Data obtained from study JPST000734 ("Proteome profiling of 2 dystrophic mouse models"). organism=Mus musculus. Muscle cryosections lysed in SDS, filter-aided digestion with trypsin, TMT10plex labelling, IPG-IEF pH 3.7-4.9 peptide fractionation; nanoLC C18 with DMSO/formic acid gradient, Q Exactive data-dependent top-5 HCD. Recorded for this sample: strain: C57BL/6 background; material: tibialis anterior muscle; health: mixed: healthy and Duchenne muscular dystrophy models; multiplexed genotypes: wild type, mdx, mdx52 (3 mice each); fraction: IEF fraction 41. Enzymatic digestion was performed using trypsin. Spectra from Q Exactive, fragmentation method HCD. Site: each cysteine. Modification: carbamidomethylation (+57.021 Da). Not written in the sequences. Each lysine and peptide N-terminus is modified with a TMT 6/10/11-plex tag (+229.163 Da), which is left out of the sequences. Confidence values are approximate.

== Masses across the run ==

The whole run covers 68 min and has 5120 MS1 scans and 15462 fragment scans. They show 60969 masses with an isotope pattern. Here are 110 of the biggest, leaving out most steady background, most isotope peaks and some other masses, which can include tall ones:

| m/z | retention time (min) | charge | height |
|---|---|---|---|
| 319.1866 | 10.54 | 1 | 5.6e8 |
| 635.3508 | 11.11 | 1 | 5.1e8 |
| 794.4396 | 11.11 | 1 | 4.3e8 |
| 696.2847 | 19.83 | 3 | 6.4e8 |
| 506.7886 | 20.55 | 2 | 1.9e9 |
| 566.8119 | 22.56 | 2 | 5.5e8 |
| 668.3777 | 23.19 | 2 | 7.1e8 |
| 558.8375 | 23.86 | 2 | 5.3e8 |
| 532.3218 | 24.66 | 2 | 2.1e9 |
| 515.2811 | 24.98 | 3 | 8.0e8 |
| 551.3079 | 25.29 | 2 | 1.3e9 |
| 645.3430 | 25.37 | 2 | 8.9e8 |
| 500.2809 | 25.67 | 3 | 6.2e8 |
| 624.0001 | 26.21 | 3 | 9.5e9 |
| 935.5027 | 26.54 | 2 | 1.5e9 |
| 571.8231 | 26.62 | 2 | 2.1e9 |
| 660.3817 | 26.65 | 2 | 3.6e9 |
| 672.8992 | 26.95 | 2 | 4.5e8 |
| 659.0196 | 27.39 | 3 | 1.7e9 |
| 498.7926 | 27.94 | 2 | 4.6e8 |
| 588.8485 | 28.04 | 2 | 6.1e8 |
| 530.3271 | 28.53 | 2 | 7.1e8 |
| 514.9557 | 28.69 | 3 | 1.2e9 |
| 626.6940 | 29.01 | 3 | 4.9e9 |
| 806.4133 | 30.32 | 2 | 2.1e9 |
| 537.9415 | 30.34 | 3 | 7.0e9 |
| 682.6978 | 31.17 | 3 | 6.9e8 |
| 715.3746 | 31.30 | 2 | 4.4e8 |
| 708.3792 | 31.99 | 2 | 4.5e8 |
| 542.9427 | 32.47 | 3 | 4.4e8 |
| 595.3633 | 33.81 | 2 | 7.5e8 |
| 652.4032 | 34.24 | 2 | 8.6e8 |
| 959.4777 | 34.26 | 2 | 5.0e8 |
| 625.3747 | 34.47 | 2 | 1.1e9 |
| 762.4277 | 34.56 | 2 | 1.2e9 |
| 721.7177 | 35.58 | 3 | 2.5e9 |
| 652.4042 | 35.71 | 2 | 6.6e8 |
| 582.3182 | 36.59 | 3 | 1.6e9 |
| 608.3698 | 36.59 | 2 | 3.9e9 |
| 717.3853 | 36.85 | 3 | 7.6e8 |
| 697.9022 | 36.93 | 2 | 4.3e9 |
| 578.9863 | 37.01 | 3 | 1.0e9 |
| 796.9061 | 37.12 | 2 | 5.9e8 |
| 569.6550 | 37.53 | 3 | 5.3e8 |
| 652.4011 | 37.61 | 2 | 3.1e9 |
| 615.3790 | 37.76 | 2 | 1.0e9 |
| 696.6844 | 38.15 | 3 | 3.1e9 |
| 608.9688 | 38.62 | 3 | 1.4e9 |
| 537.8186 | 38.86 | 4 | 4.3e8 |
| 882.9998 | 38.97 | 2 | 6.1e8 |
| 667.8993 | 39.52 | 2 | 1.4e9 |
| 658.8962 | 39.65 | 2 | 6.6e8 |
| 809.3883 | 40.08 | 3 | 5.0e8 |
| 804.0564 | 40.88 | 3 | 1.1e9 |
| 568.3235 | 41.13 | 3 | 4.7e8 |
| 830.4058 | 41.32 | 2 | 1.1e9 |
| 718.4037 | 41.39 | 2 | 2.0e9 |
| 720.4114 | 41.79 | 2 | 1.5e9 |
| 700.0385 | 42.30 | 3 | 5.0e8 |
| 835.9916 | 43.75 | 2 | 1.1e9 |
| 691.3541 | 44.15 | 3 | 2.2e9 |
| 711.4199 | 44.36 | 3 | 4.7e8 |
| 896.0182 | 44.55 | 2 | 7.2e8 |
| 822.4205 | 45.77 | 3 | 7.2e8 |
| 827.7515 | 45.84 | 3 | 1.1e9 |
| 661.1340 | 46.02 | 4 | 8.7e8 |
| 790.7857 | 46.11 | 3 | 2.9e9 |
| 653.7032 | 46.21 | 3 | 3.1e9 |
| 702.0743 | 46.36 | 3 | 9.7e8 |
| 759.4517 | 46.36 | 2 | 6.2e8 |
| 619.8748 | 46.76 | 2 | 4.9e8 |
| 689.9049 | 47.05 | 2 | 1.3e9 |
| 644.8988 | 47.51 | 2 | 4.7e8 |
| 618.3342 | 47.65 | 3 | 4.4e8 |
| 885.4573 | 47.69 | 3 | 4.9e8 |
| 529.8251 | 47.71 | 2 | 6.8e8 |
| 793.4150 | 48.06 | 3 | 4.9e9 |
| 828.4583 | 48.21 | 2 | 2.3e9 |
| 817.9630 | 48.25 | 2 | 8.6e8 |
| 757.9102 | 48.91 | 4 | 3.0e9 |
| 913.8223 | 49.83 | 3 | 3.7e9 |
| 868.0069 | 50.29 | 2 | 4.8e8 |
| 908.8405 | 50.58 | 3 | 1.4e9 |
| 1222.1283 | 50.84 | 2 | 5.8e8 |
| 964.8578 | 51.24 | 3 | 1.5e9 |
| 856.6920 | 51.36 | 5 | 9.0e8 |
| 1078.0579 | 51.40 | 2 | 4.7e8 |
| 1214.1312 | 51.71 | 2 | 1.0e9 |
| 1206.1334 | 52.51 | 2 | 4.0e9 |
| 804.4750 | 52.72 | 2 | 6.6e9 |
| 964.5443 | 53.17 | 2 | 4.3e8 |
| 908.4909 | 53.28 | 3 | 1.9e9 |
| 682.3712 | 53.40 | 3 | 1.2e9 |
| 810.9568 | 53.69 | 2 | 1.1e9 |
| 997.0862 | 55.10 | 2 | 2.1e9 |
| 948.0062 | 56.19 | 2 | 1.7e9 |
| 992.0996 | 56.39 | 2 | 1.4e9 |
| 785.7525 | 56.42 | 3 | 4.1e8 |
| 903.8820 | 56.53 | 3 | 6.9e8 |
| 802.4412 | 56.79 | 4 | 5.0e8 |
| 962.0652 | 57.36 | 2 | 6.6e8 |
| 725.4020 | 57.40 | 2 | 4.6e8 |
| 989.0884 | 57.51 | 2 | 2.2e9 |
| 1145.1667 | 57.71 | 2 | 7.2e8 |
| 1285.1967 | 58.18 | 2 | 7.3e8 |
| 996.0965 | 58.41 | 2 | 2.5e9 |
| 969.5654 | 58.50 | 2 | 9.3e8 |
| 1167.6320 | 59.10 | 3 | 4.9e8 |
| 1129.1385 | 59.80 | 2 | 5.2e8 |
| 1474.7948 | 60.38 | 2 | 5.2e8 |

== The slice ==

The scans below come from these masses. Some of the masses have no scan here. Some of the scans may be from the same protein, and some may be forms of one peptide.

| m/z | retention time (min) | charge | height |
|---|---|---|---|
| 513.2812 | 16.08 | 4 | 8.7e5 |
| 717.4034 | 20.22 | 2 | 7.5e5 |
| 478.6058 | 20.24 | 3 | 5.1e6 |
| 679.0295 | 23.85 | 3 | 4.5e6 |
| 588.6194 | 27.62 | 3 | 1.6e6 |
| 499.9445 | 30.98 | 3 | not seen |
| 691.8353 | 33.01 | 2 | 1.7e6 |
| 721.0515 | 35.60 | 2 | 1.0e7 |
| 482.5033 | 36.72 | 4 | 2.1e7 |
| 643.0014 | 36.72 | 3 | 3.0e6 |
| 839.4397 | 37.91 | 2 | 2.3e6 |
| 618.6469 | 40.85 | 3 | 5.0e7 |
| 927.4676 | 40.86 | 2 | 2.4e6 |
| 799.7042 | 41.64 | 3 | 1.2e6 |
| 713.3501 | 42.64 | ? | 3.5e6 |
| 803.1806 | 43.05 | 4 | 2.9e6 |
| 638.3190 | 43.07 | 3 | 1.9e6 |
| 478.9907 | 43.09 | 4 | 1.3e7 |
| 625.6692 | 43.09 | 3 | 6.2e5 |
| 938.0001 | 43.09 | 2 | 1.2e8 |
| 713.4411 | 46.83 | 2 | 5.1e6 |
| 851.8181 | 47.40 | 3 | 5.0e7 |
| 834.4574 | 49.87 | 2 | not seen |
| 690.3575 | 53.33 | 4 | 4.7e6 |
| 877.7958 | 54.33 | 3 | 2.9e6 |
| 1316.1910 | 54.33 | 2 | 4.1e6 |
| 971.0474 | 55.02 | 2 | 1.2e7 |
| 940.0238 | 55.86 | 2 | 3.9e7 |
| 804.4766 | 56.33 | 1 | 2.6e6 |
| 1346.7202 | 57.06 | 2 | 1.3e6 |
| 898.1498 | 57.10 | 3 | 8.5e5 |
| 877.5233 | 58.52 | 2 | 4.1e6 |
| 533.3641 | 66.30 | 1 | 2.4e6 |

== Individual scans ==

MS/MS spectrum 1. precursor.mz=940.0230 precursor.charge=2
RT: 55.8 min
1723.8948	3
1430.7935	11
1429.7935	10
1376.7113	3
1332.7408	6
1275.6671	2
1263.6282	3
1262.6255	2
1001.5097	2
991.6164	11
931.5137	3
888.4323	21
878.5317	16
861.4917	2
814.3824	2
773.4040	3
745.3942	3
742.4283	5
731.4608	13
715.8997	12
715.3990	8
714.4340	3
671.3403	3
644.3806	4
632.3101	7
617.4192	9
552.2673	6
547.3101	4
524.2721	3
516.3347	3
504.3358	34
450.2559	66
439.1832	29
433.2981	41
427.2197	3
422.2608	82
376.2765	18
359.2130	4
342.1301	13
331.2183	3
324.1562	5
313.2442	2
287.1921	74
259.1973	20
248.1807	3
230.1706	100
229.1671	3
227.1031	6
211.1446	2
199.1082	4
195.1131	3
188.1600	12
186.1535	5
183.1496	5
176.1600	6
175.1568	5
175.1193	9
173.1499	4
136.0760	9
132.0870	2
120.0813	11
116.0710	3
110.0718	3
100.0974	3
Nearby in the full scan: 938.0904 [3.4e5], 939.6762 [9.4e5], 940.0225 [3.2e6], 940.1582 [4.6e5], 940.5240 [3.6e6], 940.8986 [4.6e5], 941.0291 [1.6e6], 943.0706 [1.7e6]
Identified fragments: 120.0813 [Imm-F], 136.0760 [Imm-Y], 195.1131 [internal PP], 199.1082 [internal PE-28], 227.1031 [internal PE], 230.1706 [tag ion], 259.1973 [a1], 287.1921 [b1], 324.1562 [internal PPE], 342.1301 [internal PED], 376.2765 [y1], 422.2608 [a2], 433.2981 [y2], 439.1832 [internal PPED], 450.2559 [b2], 504.3358 [y3], 547.3101 [b3], 552.2673 [internal PPEDI], 617.4192 [y4], 714.4340 [y5-17], 715.3990 [y11^2+], 715.8997 [y11^2+ M+1], 731.4608 [y5], 773.4040 [b5], 878.5317 [y6], 888.4323 [b6], 931.5137 [precursor-17^2+], 991.6164 [y7], 1001.5097 [b7], 1262.6255 [b9], 1263.6282 [b9 M+1], 1332.7408 [y10], 1429.7935 [y11], 1430.7935 [y11 M+1]
Best match: GYPPEDIFNLAGK, probability 99%
Protein: N-acetylneuraminate-9-phosphate synthase (Nans, Q99J77)

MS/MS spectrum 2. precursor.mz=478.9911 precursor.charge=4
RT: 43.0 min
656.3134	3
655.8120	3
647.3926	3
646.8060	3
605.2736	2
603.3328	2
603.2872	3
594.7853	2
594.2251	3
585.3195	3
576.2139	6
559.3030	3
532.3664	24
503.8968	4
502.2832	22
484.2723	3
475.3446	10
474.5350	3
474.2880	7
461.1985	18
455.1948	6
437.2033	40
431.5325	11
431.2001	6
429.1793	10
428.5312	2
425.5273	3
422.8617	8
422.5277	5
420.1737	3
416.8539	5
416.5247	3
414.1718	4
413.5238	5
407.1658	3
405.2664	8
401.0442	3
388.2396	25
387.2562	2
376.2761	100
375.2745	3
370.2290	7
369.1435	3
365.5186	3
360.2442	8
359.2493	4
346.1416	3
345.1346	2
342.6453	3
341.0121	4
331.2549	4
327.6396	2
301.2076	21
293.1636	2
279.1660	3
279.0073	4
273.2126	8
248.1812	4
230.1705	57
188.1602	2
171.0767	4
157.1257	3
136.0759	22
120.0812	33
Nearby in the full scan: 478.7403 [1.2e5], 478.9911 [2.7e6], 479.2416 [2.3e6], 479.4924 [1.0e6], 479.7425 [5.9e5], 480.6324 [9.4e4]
Identified fragments: 120.0812 [Imm-F], 136.0759 [Imm-Y], 230.1705 [tag ion], 273.2126 [a1], 301.2076 [b1], 359.2493 [y1-17], 360.2442 [a2], 370.2290 [b2-18], 376.2761 [y1], 388.2396 [b2], 474.2880 [a3], 475.3446 [y2], 484.2723 [b3-18], 502.2832 [b3], 532.3664 [y3], 585.3195 [b4-18], 603.2872 [y8-18^2+], 603.3328 [b4], 646.8060 [y9-18^2+], 655.8120 [y9^2+], 656.3134 [y9^2+ M+1]
Best match: ASNTSEVYFDGVK plus a calcium ion in place of two protons (+37.947 Da), site not determined, probability 90%
Protein: Very long-chain specific acyl-CoA dehydrogenase, mitochondrial (Acadvl, P50544)

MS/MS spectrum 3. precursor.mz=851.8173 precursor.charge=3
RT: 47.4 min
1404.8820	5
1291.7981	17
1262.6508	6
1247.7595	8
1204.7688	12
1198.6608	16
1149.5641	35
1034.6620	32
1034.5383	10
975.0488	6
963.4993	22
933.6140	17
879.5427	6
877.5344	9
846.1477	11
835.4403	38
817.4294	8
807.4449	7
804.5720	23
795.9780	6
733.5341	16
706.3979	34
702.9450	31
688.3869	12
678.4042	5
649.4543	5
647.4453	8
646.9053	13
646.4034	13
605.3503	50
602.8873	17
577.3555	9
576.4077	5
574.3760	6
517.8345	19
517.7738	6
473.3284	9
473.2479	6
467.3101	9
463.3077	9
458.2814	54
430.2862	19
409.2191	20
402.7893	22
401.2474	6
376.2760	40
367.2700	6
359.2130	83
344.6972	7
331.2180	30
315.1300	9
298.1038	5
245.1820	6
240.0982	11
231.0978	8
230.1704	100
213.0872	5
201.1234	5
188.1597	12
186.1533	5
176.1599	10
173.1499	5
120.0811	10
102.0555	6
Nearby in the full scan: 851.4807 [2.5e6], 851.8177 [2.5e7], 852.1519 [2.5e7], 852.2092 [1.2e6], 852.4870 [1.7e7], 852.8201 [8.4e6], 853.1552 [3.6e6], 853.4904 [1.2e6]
Identified fragments: 102.0555 [Imm-E], 120.0811 [Imm-F], 201.1234 [internal LS], 213.0872 [internal TE-18], 230.1704 [tag ion], 231.0978 [internal TE], 315.1300 [internal QAD], 331.2180 [a1], 359.2130 [b1], 367.2700 [y2^2+], 376.2760 [y1], 402.7893 [y3^2+], 430.2862 [a2], 458.2814 [b2], 467.3101 [y4^2+], 517.8345 [y5^2+], 574.3760 [y6^2+], 577.3555 [a3], 602.8873 [y7^2+], 605.3503 [b3], 646.4034 [y8^2+], 646.9053 [y8^2+ M+1], 678.4042 [a4], 688.3869 [b4-18], 702.9450 [y9^2+], 706.3979 [b4], 733.5341 [y2], 795.9780 [y11^2+], 804.5720 [y3], 807.4449 [a5], 817.4294 [b5-18], 835.4403 [b5], 846.1477 [precursor-17^3+], 933.6140 [y4], 963.4993 [b6], 975.0488 [y14^2+], 1034.5383 [b7], 1034.6620 [y5], 1149.5641 [b8], 1204.7688 [y7], 1262.6508 [b9], 1291.7981 [y8], 1404.8820 [y9]
Best match: EVFTEQADLSGITEAKK, probability 99%
Protein: Serine (or cysteine) peptidase inhibitor, clade A, member 3K (Serpina3k, A0A0R4J0I1)

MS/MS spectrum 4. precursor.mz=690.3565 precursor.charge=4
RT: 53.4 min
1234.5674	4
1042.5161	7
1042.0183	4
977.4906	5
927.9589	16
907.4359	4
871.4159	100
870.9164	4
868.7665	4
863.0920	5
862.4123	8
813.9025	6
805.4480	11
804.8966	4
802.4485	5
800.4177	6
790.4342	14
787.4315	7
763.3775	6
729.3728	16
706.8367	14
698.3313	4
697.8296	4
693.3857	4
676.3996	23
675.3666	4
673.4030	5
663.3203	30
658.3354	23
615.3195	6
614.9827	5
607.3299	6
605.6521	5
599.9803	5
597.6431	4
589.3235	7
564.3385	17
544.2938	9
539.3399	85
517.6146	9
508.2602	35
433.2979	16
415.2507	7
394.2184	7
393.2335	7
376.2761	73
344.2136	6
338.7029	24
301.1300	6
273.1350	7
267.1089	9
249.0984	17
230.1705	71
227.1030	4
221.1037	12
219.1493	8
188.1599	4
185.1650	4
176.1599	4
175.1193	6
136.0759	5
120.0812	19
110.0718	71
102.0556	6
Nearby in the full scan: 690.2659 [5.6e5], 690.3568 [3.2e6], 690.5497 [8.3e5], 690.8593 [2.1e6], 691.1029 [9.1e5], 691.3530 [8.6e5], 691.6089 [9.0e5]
Identified fragments: 102.0556 [Imm-E], 110.0718 [Imm-H], 120.0812 [Imm-F], 136.0759 [Imm-Y], 230.1705 [tag ion], 249.0984 [internal EH-18], 267.1089 [internal EH], 273.1350 [internal HY-28], 301.1300 [internal HY], 338.7029 [y3^2+], 376.2761 [y1], 393.2335 [b1], 394.2184 [y4-18^2+], 508.2602 [b2], 539.3399 [y2], 589.3235 [b3-18], 607.3299 [b3], 663.3203 [b10^2+], 676.3996 [y3], 697.8296 [b11-18^2+], 698.3313 [b11-18^2+ M+1], 706.8367 [b11^2+], 763.3775 [b12^2+], 787.4315 [y4-18], 804.8966 [b13-18^2+], 805.4480 [y4], 813.9025 [b13^2+], 862.4123 [b14-18^2+], 871.4159 [b14^2+], 907.4359 [b7], 927.9589 [b15^2+], 977.4906 [b16^2+], 1042.0183 [b17^2+], 1042.5161 [b17^2+ M+1]
Best match: YDVGGGERFDSLTDLVEHYK, probability 99%
Protein: Tyrosine-protein phosphatase non-receptor type 11 (Ptpn11, P35235)

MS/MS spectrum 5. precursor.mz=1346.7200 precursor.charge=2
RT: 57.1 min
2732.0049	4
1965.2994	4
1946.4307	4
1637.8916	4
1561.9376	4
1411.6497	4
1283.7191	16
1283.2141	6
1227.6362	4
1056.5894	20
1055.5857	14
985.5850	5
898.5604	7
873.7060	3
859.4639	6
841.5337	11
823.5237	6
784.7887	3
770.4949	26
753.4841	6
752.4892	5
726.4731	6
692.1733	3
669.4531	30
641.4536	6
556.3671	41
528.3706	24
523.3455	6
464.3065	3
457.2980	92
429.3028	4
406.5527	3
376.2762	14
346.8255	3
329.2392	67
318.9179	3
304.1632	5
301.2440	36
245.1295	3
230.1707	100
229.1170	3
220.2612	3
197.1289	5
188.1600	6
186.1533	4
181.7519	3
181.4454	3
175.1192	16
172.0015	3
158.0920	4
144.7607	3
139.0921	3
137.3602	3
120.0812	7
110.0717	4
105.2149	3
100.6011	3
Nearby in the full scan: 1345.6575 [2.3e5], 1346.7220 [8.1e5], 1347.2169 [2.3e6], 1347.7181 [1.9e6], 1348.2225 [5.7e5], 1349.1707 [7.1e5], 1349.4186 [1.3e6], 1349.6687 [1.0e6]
Identified fragments: 158.0920 [y1-17], 175.1192 [y1], 229.1170 [internal VE], 230.1707 [tag ion], 301.2440 [a1], 304.1632 [y2], 329.2392 [b1], 429.3028 [a2], 457.2980 [b2], 528.3706 [a3], 556.3671 [b3], 641.4536 [a4], 669.4531 [b4], 752.4892 [b5-18], 753.4841 [b5-17], 770.4949 [b5], 823.5237 [b6-18], 841.5337 [b6], 859.4639 [y7], 898.5604 [b7], 985.5850 [b8], 1055.5857 [y9-64], 1227.6362 [y11-64]
Best match: VQVLTAGSLM(+15.99)GVGDM(+15.99)ISQQLVER, probability 99%
Protein: Mitochondrial inner membrane protein Mpv17 (Mpv17, P19258)

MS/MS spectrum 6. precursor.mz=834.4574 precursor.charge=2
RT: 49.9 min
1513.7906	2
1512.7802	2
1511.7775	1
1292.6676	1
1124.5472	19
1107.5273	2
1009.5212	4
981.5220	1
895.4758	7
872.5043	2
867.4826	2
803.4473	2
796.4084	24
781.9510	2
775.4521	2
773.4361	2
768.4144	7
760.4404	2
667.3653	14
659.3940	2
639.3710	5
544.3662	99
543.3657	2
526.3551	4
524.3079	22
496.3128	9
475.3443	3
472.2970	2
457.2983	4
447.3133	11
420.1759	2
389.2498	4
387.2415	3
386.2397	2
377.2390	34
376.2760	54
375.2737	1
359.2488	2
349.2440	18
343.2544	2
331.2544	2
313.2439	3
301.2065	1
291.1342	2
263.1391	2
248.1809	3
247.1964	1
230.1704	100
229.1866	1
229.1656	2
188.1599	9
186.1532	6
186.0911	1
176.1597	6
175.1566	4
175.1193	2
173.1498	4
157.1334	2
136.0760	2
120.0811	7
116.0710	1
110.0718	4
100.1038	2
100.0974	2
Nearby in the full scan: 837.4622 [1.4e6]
Identified fragments: 120.0811 [Imm-F], 230.1704 [tag ion], 263.1391 [internal FE(+14.02)-28], 291.1342 [internal FE(+14.02)], 349.2440 [a1], 359.2488 [y1-17], 376.2760 [y1], 377.2390 [b1], 420.1759 [internal FE(+14.02)E], 447.3133 [y2], 496.3128 [a2], 524.3079 [b2], 526.3551 [y3-18], 544.3662 [y3], 639.3710 [a3], 659.3940 [y4], 667.3653 [b3], 768.4144 [a4], 773.4361 [y5], 796.4084 [b4], 867.4826 [a5], 872.5043 [y6], 895.4758 [b5], 981.5220 [a6], 1009.5212 [b6], 1107.5273 [b7-17], 1124.5472 [b7]
Best match: FFE(+14.02)EVNDPAK, probability 90%
Protein: Very long-chain specific acyl-CoA dehydrogenase, mitochondrial (Acadvl, P50544)

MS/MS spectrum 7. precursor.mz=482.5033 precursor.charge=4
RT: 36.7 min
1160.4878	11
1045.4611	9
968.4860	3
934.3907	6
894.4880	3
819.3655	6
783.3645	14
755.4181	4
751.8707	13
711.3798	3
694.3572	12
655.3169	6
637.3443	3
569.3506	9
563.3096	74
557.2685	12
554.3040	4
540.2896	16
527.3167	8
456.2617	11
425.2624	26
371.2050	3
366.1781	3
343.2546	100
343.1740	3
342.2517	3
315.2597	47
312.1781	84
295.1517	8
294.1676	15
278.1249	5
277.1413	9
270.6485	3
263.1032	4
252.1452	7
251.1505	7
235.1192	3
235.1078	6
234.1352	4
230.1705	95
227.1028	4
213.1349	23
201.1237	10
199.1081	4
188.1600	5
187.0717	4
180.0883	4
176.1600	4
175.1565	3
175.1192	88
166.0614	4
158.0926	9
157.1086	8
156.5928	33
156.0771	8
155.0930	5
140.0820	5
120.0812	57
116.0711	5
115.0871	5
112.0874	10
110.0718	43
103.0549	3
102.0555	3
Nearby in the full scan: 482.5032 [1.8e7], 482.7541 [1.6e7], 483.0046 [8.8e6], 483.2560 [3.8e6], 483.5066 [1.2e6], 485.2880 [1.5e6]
Identified fragments: 102.0555 [Imm-E], 110.0718 [Imm-H], 112.0874 [Imm-R-17], 120.0812 [Imm-F], 156.5928 [y2^2+], 157.1086 [y1-18], 158.0926 [y1-17], 175.1192 [y1], 187.0717 [internal EG], 199.1081 [internal PE-28], 213.1349 [y3^2+], 227.1028 [internal PE], 230.1705 [tag ion], 235.1078 [internal DF-28], 251.1505 [internal IH], 263.1032 [internal DF], 270.6485 [y4^2+], 294.1676 [y2-18], 295.1517 [y2-17], 312.1781 [y2], 315.2597 [a1], 343.1740 [internal GER], 343.2546 [b1], 366.1781 [internal DIH], 371.2050 [internal RVD], 425.2624 [y3], 456.2617 [b6^2+], 540.2896 [y4], 554.3040 [b8-18^2+], 563.3096 [b8^2+], 569.3506 [b3], 655.3169 [y5], 694.3572 [b10^2+], 751.8707 [b11^2+], 755.4181 [b5], 894.4880 [b6-17]
Best match: IPEGERVDFDDIHR, probability 99%
Protein: Troponin T, slow skeletal muscle (Tnnt1, O88346)

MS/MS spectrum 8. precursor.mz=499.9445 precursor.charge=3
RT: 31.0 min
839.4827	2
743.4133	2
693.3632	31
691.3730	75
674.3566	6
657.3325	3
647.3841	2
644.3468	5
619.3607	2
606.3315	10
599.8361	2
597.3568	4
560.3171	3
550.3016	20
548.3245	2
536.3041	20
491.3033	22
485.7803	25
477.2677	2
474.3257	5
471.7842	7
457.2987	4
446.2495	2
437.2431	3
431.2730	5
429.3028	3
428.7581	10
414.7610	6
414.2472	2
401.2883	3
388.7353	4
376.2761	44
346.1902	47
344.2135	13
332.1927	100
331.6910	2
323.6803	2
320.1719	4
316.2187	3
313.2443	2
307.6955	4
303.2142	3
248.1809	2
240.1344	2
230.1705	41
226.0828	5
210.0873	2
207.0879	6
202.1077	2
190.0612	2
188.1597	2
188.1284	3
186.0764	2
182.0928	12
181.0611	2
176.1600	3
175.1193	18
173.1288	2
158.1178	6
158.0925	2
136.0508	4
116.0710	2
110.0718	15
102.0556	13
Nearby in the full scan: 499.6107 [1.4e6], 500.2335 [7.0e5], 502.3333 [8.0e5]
Identified fragments: 102.0556 [Imm-E], 230.1705 [tag ion], 376.2761 [y1], 491.3033 [y2], 606.3315 [y3], 693.3632 [y4]
Best match: QFEGLSDDK as its M+1 isotope, probability 90%
Protein: Erlin-2 (Erlin2, Q8BFZ9)

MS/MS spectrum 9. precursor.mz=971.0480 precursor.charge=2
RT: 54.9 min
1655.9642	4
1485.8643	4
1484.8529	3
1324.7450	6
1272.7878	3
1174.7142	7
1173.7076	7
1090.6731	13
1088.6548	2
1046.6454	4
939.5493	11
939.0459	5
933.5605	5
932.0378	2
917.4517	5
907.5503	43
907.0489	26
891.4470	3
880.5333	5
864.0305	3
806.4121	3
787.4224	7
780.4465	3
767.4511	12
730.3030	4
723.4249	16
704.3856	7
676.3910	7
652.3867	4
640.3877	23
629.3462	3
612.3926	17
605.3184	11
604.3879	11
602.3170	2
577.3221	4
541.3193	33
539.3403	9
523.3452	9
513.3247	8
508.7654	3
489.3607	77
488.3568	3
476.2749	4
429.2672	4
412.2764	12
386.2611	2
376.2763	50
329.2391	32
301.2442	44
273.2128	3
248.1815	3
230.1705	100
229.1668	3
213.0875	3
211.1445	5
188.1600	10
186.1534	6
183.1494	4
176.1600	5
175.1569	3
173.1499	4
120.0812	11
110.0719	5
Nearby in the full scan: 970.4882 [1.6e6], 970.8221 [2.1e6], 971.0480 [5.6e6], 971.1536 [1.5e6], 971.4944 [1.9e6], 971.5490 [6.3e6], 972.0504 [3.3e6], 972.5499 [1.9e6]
Identified fragments: 230.1705 [tag ion], 301.2442 [a1], 329.2391 [b1], 376.2763 [y1], 412.2764 [b2-64], 476.2749 [b2], 489.3607 [y2], 541.3193 [b3-64], 577.3221 [a3], 602.3170 [internal PLIYD], 604.3879 [y3], 605.3184 [b3], 640.3877 [b4-64], 676.3910 [a4], 704.3856 [b4], 767.4511 [y4], 787.4224 [b5-64], 880.5333 [y5], 939.0459 [precursor-64^2+], 939.5493 [precursor-64^2+ M+1], 1090.6731 [y7], 1173.7076 [y8-64], 1174.7142 [y8-64 M+1]
Best match: VM(+15.99)EVM(+15.99)PLIYDLK, probability 99%
Protein: Pyruvate dehydrogenase phosphatase regulatory subunit, mitochondrial (Pdpr, Q7TSQ8)

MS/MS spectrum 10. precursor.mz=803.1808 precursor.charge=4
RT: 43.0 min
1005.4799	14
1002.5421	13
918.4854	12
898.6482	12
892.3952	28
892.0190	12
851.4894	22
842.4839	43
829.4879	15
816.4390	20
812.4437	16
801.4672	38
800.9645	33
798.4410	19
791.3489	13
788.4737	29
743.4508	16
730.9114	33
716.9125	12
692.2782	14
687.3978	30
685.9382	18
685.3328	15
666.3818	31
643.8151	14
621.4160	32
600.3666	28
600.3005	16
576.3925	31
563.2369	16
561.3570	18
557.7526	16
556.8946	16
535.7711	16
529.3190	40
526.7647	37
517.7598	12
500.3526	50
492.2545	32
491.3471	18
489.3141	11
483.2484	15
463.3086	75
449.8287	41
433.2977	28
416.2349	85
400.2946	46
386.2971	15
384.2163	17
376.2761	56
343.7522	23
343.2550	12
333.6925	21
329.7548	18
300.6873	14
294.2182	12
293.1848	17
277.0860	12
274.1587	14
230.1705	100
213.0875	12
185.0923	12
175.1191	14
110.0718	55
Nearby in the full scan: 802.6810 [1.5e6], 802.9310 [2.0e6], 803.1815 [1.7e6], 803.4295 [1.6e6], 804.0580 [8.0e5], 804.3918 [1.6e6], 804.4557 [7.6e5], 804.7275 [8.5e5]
Identified fragments: 110.0718 [Imm-H], 230.1705 [tag ion], 277.0860 [internal M(+15.99)E], 294.2182 [b1^2+], 300.6873 [y3^2+], 343.7522 [b2^2+], 376.2761 [y1], 400.2946 [b3^2+], 449.8287 [b4^2+], 463.3086 [y2], 491.3471 [b5-18^2+], 500.3526 [b5^2+], 556.8946 [b6^2+], 600.3666 [y3], 621.4160 [b7^2+], 685.9382 [b8^2+], 687.3978 [y4], 743.4508 [b9^2+], 800.9645 [b10^2+], 801.4672 [b10^2+ M+1], 816.4390 [y5], 842.4839 [b11-18^2+], 851.4894 [b11^2+], 892.0190 [b12-18^2+], 898.6482 [b4], 1002.5421 [y7]
Best match: KVLVTIEEDDTVM(+15.99)EESVESHSK as its M+2 isotope, probability 99%
Protein: N-acetylneuraminate-9-phosphate synthase (Nans, Q99J77)

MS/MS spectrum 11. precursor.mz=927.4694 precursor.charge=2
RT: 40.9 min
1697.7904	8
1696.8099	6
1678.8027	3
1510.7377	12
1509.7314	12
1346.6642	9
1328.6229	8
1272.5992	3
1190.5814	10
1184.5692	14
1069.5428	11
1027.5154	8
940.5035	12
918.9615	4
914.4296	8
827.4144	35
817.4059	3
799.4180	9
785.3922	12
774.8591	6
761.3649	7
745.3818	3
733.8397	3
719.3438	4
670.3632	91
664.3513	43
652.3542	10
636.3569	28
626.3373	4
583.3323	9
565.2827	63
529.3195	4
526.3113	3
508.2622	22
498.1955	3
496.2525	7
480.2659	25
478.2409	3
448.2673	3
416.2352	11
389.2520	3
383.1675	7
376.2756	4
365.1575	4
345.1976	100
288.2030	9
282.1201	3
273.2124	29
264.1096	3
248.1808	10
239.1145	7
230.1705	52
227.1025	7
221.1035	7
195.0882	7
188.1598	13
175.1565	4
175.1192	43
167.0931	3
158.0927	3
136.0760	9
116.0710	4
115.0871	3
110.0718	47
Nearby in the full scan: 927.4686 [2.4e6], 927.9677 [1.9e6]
Identified fragments: 110.0718 [Imm-H], 136.0760 [Imm-Y], 158.0927 [y1-17], 167.0931 [internal GH-28], 175.1192 [y1], 195.0882 [internal GH], 221.1035 [internal HT-18], 230.1705 [tag ion], 239.1145 [internal HT], 264.1096 [internal SGH-18], 282.1201 [internal SGH], 288.2030 [y2], 345.1976 [b1], 383.1675 [internal SGHT], 389.2520 [y3], 480.2659 [a2], 508.2622 [b2], 526.3113 [y4], 565.2827 [b3], 583.3323 [y5], 636.3569 [a4], 652.3542 [y6-18], 664.3513 [b4], 670.3632 [y6], 774.8591 [b12-18^2+], 785.3922 [y7], 799.4180 [a5], 827.4144 [b5], 914.4296 [y8], 918.9615 [precursor-17^2+], 940.5035 [b6], 1027.5154 [y9], 1069.5428 [b7], 1184.5692 [b8], 1190.5814 [y10], 1328.6229 [b10], 1346.6642 [y12], 1509.7314 [y13], 1510.7377 [y13 M+1]
Best match: DYGVYLEDSGHTLR, probability 99%
Protein: Peroxiredoxin-4 (Prdx4, O08807)

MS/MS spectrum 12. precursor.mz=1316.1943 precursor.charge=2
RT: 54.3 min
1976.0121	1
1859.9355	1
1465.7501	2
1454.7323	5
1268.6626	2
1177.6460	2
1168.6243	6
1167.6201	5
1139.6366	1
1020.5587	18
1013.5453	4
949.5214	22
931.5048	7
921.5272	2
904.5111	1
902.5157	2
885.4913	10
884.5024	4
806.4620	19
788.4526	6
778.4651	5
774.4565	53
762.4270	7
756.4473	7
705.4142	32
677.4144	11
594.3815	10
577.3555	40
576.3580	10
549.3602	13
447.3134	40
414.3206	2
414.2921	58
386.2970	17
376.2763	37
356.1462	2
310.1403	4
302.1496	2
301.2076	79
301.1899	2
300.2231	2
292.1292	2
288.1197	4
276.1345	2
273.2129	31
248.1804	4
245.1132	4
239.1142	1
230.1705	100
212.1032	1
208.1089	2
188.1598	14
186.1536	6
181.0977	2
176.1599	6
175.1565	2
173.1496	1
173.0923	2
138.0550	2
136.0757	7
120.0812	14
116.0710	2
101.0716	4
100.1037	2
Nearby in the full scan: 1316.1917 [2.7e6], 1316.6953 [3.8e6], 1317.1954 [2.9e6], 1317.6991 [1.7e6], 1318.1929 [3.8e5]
Identified fragments: 101.0716 [Imm-Q], 120.0812 [Imm-F], 136.0757 [Imm-Y], 173.0923 [internal TA], 230.1705 [tag ion], 245.1132 [internal TE(+14.02)], 273.2129 [a1], 276.1345 [internal FQ], 288.1197 [internal TAD], 292.1292 [internal YQ], 301.2076 [b1], 376.2763 [y1], 386.2970 [a2], 414.2921 [b2], 447.3134 [y2], 549.3602 [a3], 576.3580 [y3], 577.3555 [b3], 677.4144 [a4], 705.4142 [b4], 756.4473 [y5-18], 774.4565 [y5], 778.4651 [a5], 788.4526 [b5-18], 806.4620 [b5], 884.5024 [y6-18], 885.4913 [y6-17], 902.5157 [y6], 921.5272 [a6], 931.5048 [b6-18], 949.5214 [b6], 1013.5453 [y7-17], 1020.5587 [b7], 1139.6366 [a8], 1167.6201 [b8], 1168.6243 [b8 M+1], 1177.6460 [y8], 1268.6626 [b9], 1454.7323 [b11]
Best match: ALYQTE(+14.02)AFTADFQQPTEAK, probability 90%
Protein: Serine (or cysteine) peptidase inhibitor, clade A, member 3K (Serpina3k, A0A0R4J0I1)

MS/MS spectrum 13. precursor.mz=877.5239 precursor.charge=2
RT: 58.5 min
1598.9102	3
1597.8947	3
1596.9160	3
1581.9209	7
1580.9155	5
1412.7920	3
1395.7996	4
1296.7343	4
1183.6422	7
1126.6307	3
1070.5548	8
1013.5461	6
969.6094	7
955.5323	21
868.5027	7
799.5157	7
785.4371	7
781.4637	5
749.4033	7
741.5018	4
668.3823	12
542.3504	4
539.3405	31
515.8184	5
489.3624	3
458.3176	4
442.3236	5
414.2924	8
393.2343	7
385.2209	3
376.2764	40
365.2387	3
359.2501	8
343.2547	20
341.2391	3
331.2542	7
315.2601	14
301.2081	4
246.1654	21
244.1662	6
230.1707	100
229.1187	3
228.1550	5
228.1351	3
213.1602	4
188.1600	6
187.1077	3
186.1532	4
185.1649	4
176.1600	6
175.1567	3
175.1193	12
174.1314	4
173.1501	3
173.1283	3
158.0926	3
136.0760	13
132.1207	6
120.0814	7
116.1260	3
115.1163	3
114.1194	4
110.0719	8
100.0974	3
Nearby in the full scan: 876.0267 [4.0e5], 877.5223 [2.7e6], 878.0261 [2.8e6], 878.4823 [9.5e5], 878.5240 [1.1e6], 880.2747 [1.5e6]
Identified fragments: 158.0926 [y1-17], 175.1193 [y1], 230.1707 [tag ion], 315.2601 [a1], 343.2547 [b1], 385.2209 [y3-17], 414.2924 [b2], 542.3504 [b3], 741.5018 [y6], 785.4371 [b5], 969.6094 [y8], 1013.5461 [b7], 1126.6307 [b8]
Best match: LAQQDVEILLNLR, probability 99%
Protein: RAD50-interacting protein 1 (Rint1, Q8BZ36)

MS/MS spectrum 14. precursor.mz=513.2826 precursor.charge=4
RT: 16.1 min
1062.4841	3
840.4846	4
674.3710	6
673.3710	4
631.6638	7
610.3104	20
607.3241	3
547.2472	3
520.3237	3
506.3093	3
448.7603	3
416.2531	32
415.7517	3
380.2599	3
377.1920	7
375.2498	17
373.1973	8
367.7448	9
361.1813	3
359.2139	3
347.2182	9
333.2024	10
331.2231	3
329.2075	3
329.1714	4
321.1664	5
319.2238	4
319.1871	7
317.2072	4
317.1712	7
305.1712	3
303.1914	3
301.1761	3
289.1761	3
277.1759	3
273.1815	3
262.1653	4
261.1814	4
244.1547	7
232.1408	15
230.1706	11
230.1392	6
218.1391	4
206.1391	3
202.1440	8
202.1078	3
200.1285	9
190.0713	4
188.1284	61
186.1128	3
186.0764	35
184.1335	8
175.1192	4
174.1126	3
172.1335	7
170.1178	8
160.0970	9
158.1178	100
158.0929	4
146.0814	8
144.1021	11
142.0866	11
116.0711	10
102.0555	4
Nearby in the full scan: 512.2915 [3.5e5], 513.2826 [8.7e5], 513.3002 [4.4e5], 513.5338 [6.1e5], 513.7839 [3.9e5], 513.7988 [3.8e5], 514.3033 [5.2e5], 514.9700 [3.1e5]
Identified fragments: 102.0555 [Imm-E], 158.0929 [y1-17], 175.1192 [y1], 230.1706 [tag ion], 232.1408 [y2], 359.2139 [b1], 361.1813 [y3], 416.2531 [b3^2+], 547.2472 [y5], 610.3104 [y9^2+]
Best match: EKN(+0.98)GKEEGEEGR, probability 70%
Protein: BOS complex subunit NOMO1 (Nomo1, Q6GQT9), if the peptide is right

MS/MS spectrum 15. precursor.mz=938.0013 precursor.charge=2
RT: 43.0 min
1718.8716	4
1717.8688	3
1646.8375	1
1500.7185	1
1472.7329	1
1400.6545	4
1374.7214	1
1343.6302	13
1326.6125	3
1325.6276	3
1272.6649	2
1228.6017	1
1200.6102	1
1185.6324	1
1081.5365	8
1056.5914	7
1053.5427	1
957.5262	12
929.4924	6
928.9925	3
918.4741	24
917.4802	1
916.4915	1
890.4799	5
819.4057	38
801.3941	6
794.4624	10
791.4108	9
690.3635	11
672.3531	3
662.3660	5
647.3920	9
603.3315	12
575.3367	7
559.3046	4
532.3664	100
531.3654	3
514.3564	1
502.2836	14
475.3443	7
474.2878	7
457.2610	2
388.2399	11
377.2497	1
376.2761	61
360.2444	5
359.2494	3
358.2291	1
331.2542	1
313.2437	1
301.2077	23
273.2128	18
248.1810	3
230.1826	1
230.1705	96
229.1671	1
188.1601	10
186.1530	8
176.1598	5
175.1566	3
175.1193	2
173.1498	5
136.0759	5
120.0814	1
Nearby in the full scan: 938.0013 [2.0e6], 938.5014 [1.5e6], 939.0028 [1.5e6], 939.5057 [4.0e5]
Against scan 2, the neutral mass is about 37.95 Da lighter. Shared peaks include that scan's b1, b2, b3, b4, y1, y2 and y3.
Identified fragments: 120.0814 [Imm-F], 136.0759 [Imm-Y], 230.1705 [tag ion], 273.2128 [a1], 301.2077 [b1], 359.2494 [y1-17], 360.2444 [a2], 376.2761 [y1], 388.2399 [b2], 474.2878 [a3], 475.3443 [y2], 502.2836 [b3], 514.3564 [y3-18], 532.3664 [y3], 575.3367 [a4], 603.3315 [b4], 647.3920 [y4], 662.3660 [a5], 672.3531 [b5-18], 690.3635 [b5], 791.4108 [a6], 794.4624 [y5], 801.3941 [b6-18], 819.4057 [b6], 890.4799 [a7], 918.4741 [b7], 928.9925 [precursor-18^2+], 929.4924 [precursor-17^2+], 957.5262 [y6], 1053.5427 [a8], 1056.5914 [y7], 1081.5365 [b8], 1185.6324 [y8], 1200.6102 [a9], 1228.6017 [b9], 1272.6649 [y9], 1325.6276 [b10-18], 1326.6125 [b10-17], 1343.6302 [b10], 1400.6545 [b11]
Best match: ASNTSEVYFDGVK, probability 99%
Protein: Very long-chain specific acyl-CoA dehydrogenase, mitochondrial (Acadvl, P50544)

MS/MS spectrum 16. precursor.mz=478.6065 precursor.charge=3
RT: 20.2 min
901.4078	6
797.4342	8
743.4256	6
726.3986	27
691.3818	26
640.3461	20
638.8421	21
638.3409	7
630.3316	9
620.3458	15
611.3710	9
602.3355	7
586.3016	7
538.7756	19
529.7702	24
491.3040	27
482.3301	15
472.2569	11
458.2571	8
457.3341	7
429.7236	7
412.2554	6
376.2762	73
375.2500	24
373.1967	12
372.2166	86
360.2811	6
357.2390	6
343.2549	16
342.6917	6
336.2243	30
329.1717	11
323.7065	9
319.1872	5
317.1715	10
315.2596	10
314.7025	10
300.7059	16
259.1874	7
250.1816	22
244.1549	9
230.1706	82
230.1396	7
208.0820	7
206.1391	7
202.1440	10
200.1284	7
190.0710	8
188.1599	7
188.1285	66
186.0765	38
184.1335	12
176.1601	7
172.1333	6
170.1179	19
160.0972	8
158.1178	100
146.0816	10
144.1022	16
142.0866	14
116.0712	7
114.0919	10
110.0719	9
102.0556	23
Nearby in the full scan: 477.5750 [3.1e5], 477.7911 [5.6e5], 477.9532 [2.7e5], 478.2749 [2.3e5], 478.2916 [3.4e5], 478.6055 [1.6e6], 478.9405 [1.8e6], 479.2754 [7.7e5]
Identified fragments: 102.0556 [Imm-E], 230.1706 [tag ion], 250.1816 [b2^2+], 314.7025 [b3^2+], 315.2596 [a1], 343.2549 [b1], 372.2166 [b4^2+], 376.2762 [y1], 472.2569 [b6^2+], 482.3301 [b2-17], 491.3040 [y2], 529.7702 [b7^2+], 602.3355 [y3-18], 611.3710 [b3-17], 620.3458 [y3], 691.3818 [y4], 726.3986 [b4-17], 743.4256 [b4], 797.4342 [b5-17]
Best match: IREDAEDK, probability 99%
Protein: Inactive ADP-ribosyltransferase ARH2 (Adprhl1, Q8BGK2)

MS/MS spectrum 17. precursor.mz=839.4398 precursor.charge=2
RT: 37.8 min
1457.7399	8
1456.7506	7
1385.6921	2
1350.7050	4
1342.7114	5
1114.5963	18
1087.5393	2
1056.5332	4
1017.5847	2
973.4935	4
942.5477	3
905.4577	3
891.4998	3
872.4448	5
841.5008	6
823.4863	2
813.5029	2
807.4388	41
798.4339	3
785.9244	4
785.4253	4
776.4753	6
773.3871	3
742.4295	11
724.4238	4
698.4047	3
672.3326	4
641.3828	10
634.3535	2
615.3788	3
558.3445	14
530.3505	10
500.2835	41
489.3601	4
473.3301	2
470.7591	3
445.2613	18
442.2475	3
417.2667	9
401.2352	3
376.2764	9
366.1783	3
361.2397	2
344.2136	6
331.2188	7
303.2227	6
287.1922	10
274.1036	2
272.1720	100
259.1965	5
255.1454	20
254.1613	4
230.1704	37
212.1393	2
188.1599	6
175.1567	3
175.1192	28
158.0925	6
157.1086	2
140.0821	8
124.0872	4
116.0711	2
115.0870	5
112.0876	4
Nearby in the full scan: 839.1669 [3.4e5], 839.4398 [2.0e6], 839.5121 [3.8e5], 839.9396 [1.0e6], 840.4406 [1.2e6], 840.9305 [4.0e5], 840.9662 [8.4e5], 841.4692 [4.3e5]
Identified fragments: 112.0876 [Imm-R-17], 157.1086 [y1-18], 158.0925 [y1-17], 175.1192 [y1], 230.1704 [tag ion], 254.1613 [y2-18], 255.1454 [y2-17], 259.1965 [a1], 272.1720 [y2], 274.1036 [internal TGD], 287.1922 [b1], 344.2136 [b2], 417.2667 [a3], 445.2613 [b3], 500.2835 [y4], 530.3505 [a4], 558.3445 [b4], 641.3828 [b5-64], 672.3326 [y6], 742.4295 [b6-64], 773.3871 [y7], 807.4388 [precursor-64^2+], 841.5008 [b7-64], 872.4448 [y8], 942.5477 [b8-64], 973.4935 [y9], 1056.5332 [y10-64], 1114.5963 [b10-64], 1342.7114 [b12-64]
Best match: GGTLM(+15.99)TVTGDVEPR, probability 99%
Protein: Cleavage stimulation factor subunit 2 (Cstf2, Q8BIQ5)

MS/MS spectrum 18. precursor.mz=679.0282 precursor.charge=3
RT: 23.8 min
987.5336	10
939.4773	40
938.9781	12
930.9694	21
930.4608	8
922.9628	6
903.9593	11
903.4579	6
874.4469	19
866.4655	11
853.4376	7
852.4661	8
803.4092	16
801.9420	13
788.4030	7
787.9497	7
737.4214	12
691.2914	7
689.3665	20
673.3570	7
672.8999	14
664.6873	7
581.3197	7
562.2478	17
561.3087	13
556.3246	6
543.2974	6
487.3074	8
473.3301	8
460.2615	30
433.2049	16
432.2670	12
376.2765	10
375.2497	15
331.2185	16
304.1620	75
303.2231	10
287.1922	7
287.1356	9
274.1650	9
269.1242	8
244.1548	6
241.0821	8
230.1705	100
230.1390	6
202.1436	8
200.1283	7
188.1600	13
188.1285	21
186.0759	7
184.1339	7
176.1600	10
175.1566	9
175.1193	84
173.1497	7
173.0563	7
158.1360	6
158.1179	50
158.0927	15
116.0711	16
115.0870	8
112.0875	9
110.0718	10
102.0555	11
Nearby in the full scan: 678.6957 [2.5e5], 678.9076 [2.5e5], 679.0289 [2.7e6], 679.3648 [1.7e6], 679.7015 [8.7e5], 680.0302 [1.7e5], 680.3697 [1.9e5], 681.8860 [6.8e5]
Identified fragments: 102.0555 [Imm-E], 112.0875 [Imm-R-17], 158.0927 [y1-17], 175.1193 [y1], 230.1705 [tag ion], 287.1356 [y2-17], 303.2231 [a1], 304.1620 [y2], 331.2185 [b1], 432.2670 [a2], 433.2049 [y3], 460.2615 [b2], 487.3074 [internal KE], 543.2974 [b3-18], 561.3087 [b3], 562.2478 [y4], 581.3197 [y7^2+], 672.8999 [b8^2+], 673.3570 [precursor-17^3+], 689.3665 [b4], 691.2914 [y5], 737.4214 [b9^2+], 801.9420 [b10^2+], 803.4092 [b5], 866.4655 [b11^2+], 874.4469 [b6], 987.5336 [b7]
Best match: TETQNALKEEEER, probability 99%
Protein: Transcriptional regulator ATRX (Atrx, Q61687)

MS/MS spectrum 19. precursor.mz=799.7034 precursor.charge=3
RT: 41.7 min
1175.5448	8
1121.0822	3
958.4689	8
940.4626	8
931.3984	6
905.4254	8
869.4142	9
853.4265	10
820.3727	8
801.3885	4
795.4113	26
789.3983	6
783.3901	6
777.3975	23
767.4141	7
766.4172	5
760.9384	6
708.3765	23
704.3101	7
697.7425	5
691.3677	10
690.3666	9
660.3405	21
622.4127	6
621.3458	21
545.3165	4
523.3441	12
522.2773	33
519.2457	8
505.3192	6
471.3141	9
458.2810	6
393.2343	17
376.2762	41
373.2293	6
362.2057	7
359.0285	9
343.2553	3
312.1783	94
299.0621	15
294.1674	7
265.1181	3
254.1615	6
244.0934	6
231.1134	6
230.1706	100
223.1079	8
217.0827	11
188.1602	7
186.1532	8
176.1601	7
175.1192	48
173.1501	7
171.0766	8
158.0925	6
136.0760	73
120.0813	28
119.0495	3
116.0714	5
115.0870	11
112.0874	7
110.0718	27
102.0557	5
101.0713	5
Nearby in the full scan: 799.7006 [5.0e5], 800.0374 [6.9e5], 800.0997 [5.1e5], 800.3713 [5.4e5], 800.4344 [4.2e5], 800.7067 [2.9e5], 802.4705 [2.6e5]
Identified fragments: 102.0557 [Imm-E], 110.0718 [Imm-H], 112.0874 [Imm-R-17], 120.0813 [Imm-F], 136.0760 [Imm-Y], 158.0925 [y1-17], 175.1192 [y1], 217.0827 [internal TD], 230.1706 [tag ion], 265.1181 [internal YT], 294.1674 [y2-18], 312.1783 [y2], 393.2343 [b1], 522.2773 [b2], 621.3458 [b3], 690.3666 [b4-18], 704.3101 [y5], 708.3765 [b4], 767.4141 [a5], 777.3975 [b5-18], 795.4113 [b5], 940.4626 [b6-18], 958.4689 [b6]
Best match: YEVSSYTDQ(+0.98)FSRNYDHR, probability 55% or YEVSSYTDQFSRN(+0.98)YDHR, probability 30%
Protein: Tight junction protein 1 (Tjp1, P39447)

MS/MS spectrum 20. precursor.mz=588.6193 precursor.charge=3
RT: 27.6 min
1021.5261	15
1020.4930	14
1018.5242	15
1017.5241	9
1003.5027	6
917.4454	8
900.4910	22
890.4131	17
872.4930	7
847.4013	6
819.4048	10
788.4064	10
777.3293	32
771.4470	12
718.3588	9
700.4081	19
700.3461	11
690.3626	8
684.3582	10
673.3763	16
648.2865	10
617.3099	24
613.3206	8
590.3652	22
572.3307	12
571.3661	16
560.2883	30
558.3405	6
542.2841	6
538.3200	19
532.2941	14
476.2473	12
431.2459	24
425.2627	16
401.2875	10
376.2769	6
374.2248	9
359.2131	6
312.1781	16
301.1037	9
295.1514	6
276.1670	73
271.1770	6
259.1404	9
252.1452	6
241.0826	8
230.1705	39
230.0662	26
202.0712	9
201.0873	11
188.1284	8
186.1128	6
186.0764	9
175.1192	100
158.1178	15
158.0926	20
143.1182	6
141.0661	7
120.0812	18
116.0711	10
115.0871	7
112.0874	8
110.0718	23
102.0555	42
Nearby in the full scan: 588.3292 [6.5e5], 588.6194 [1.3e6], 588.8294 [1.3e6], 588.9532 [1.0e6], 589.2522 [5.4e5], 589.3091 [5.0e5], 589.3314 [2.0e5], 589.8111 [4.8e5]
Identified fragments: 102.0555 [Imm-E], 110.0718 [Imm-H], 112.0874 [Imm-R-17], 120.0812 [Imm-F], 158.0926 [y1-17], 175.1192 [y1], 230.1705 [tag ion], 295.1514 [y2-17], 312.1781 [y2], 374.2248 [b2], 425.2627 [y3], 431.2459 [b3], 532.2941 [a4], 560.2883 [b4], 572.3307 [y4], 617.3099 [b5], 673.3763 [y5], 690.3626 [a6], 700.3461 [b6-18], 718.3588 [b6], 788.4064 [y6], 819.4048 [a7], 847.4013 [b7], 917.4454 [y7]
Best match: GSGEGTEEDTFLHR, probability 99%
Protein: Microtubule-associated serine/threonine-protein kinase 2 (Mast2, Q60592)

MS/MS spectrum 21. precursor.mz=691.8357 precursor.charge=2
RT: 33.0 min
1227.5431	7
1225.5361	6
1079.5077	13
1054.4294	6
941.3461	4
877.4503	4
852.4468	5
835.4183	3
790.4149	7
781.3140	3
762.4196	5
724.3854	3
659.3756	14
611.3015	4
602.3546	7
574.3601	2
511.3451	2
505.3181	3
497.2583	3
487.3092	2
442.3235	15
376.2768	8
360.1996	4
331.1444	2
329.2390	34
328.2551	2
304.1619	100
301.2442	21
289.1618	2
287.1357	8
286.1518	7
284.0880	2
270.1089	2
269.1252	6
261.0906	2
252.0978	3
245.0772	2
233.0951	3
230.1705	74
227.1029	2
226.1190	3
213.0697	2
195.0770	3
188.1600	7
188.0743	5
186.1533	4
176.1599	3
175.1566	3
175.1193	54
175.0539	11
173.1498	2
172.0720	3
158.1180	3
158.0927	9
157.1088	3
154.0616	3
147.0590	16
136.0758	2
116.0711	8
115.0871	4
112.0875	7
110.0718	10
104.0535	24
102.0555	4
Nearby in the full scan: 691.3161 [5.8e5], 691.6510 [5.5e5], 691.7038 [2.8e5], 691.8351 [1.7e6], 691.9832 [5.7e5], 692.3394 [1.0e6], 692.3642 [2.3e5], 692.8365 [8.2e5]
Identified fragments: 102.0555 [Imm-E], 104.0535 [Imm-M], 112.0875 [Imm-R-17], 157.1088 [y1-18], 158.0927 [y1-17], 175.1193 [y1], 230.1705 [tag ion], 245.0772 [internal DE], 286.1518 [y2-18], 287.1357 [y2-17], 301.2442 [a1], 304.1619 [y2], 329.2390 [b1], 331.1444 [internal LCG], 442.3235 [b2], 574.3601 [a3], 602.3546 [b3], 659.3756 [b4], 762.4196 [a5], 781.3140 [y7], 790.4149 [b5], 877.4503 [b6], 941.3461 [y8], 1054.4294 [y9], 1079.5077 [b8]
Best match: VLCGMSSDER, probability 99%
Protein: E3 ubiquitin-protein ligase HECTD1 (Hectd1, Q69ZR2)

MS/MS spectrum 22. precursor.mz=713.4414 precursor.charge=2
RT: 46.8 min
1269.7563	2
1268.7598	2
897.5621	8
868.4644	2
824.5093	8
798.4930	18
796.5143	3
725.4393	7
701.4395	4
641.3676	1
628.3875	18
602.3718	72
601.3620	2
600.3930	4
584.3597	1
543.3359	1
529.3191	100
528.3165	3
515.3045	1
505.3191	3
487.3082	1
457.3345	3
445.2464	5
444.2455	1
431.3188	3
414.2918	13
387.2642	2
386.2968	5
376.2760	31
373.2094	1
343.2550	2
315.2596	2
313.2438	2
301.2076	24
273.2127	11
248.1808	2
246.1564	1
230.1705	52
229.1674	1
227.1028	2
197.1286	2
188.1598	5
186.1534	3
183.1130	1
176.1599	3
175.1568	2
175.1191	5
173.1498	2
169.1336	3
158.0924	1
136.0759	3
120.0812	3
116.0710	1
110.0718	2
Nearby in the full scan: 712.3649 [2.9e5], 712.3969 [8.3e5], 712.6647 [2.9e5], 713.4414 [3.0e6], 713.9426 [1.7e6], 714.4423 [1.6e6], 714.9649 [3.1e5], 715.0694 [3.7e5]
Identified fragments: 169.1336 [internal VP-28], 197.1286 [internal VP], 227.1028 [internal PE], 230.1705 [tag ion], 273.2127 [a1], 301.2076 [b1], 376.2760 [y1], 386.2968 [a2], 414.2918 [b2], 487.3082 [y2-18], 505.3191 [y2], 529.3191 [b3], 584.3597 [y3-18], 600.3930 [a4], 602.3718 [y3], 628.3875 [b4], 701.4395 [y4], 725.4393 [b5], 796.5143 [a6], 798.4930 [y5], 824.5093 [b6], 897.5621 [y6]
Best match: ALDVPVPEK, probability 99%
Protein: FSD1-like protein (Fsd1l, Q8BYN5)

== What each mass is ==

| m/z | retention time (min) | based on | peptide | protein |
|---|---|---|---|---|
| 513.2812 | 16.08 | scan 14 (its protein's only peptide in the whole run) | EKN(+0.98)GKEEGEEGR (uncertain) | Nomo1, if the peptide is right (rests on one peptide) |
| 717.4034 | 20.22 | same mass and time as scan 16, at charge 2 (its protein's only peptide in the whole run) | IREDAEDK | Adprhl1 (rests on one peptide) |
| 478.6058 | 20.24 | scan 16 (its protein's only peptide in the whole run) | IREDAEDK | Adprhl1 (rests on one peptide) |
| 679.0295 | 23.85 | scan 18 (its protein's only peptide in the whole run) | TETQNALKEEEER | Atrx (rests on one peptide) |
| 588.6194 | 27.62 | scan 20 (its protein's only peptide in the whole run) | GSGEGTEEDTFLHR | Mast2 (rests on one peptide) |
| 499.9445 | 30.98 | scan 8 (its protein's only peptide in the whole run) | QFEGLSDDK as its M+1 isotope | Erlin2 (rests on one peptide) |
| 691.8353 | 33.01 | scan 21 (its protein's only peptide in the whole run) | VLCGMSSDER | Hectd1 (rests on one peptide) |
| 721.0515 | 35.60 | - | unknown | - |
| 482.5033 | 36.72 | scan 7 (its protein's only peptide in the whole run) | IPEGERVDFDDIHR | Tnnt1 (rests on one peptide) |
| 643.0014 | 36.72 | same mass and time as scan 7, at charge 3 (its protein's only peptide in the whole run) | IPEGERVDFDDIHR | Tnnt1 (rests on one peptide) |
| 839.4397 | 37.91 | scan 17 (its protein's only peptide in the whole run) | GGTLM(+15.99)TVTGDVEPR | Cstf2 (rests on one peptide) |
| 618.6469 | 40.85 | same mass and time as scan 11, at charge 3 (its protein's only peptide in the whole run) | DYGVYLEDSGHTLR | Prdx4 (rests on one peptide) |
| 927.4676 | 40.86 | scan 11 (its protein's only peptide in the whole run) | DYGVYLEDSGHTLR | Prdx4 (rests on one peptide) |
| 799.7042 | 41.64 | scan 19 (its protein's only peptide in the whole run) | YEVSSYTDQ(+0.98)FSRNYDHR (uncertain) | Tjp1 (rests on one peptide) |
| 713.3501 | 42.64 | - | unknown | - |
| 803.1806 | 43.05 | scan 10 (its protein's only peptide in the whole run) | KVLVTIEEDDTVM(+15.99)EESVESHSK as its M+2 isotope | Nans (rests on one peptide) |
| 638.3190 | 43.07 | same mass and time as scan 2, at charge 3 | ASNTSEVYFDGVK plus a calcium ion in place of two protons (+37.947 Da), site not determined | Acadvl |
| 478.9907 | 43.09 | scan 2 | ASNTSEVYFDGVK with a calcium ion in place of two protons (+37.947 Da) (unlocalised) | Acadvl |
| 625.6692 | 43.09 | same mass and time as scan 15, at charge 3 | ASNTSEVYFDGVK | Acadvl |
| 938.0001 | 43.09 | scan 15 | ASNTSEVYFDGVK | Acadvl |
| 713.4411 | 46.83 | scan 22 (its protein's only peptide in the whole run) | ALDVPVPEK | Fsd1l (rests on one peptide) |
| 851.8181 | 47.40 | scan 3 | EVFTEQADLSGITEAKK | Serpina3k |
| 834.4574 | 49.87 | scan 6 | FFE(+14.02)EVNDPAK | Acadvl |
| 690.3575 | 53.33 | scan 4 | YDVGGGERFDSLTDLVEHYK | Ptpn11 |
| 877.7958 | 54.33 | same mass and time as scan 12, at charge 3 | ALYQTE(+14.02)AFTADFQQPTEAK | Serpina3k |
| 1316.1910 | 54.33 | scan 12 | ALYQTE(+14.02)AFTADFQQPTEAK | Serpina3k |
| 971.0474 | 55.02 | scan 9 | VM(+15.99)EVM(+15.99)PLIYDLK | Pdpr |
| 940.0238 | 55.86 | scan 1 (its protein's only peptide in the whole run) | GYPPEDIFNLAGK | Nans (rests on one peptide) |
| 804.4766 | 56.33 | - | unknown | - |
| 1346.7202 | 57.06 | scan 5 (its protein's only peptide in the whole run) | VQVLTAGSLM(+15.99)GVGDM(+15.99)ISQQLVER | Mpv17 (rests on one peptide) |
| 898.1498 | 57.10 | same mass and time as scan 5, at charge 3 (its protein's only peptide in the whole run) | VQVLTAGSLM(+15.99)GVGDM(+15.99)ISQQLVER | Mpv17 (rests on one peptide) |
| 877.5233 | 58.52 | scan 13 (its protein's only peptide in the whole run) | LAQQDVEILLNLR | Rint1 (rests on one peptide) |
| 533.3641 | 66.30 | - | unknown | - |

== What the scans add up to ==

- Scans 1 and 10: 2 peptides of N-acetylneuraminate-9-phosphate synthase (Nans, Q99J77). These scans cover residues 321-355 of its 359 residues.
- Scans 2, 6 and 15: 2 peptides of Very long-chain specific acyl-CoA dehydrogenase, mitochondrial (Acadvl, P50544). These scans cover residues 113-122 and 305-317 of its 656 residues.
- Scans 3 and 12: 2 peptides of Serine (or cysteine) peptidase inhibitor, clade A, member 3K (Serpina3k, A0A0R4J0I1). These scans cover residues 158-176 and 335-351 of its 418 residues.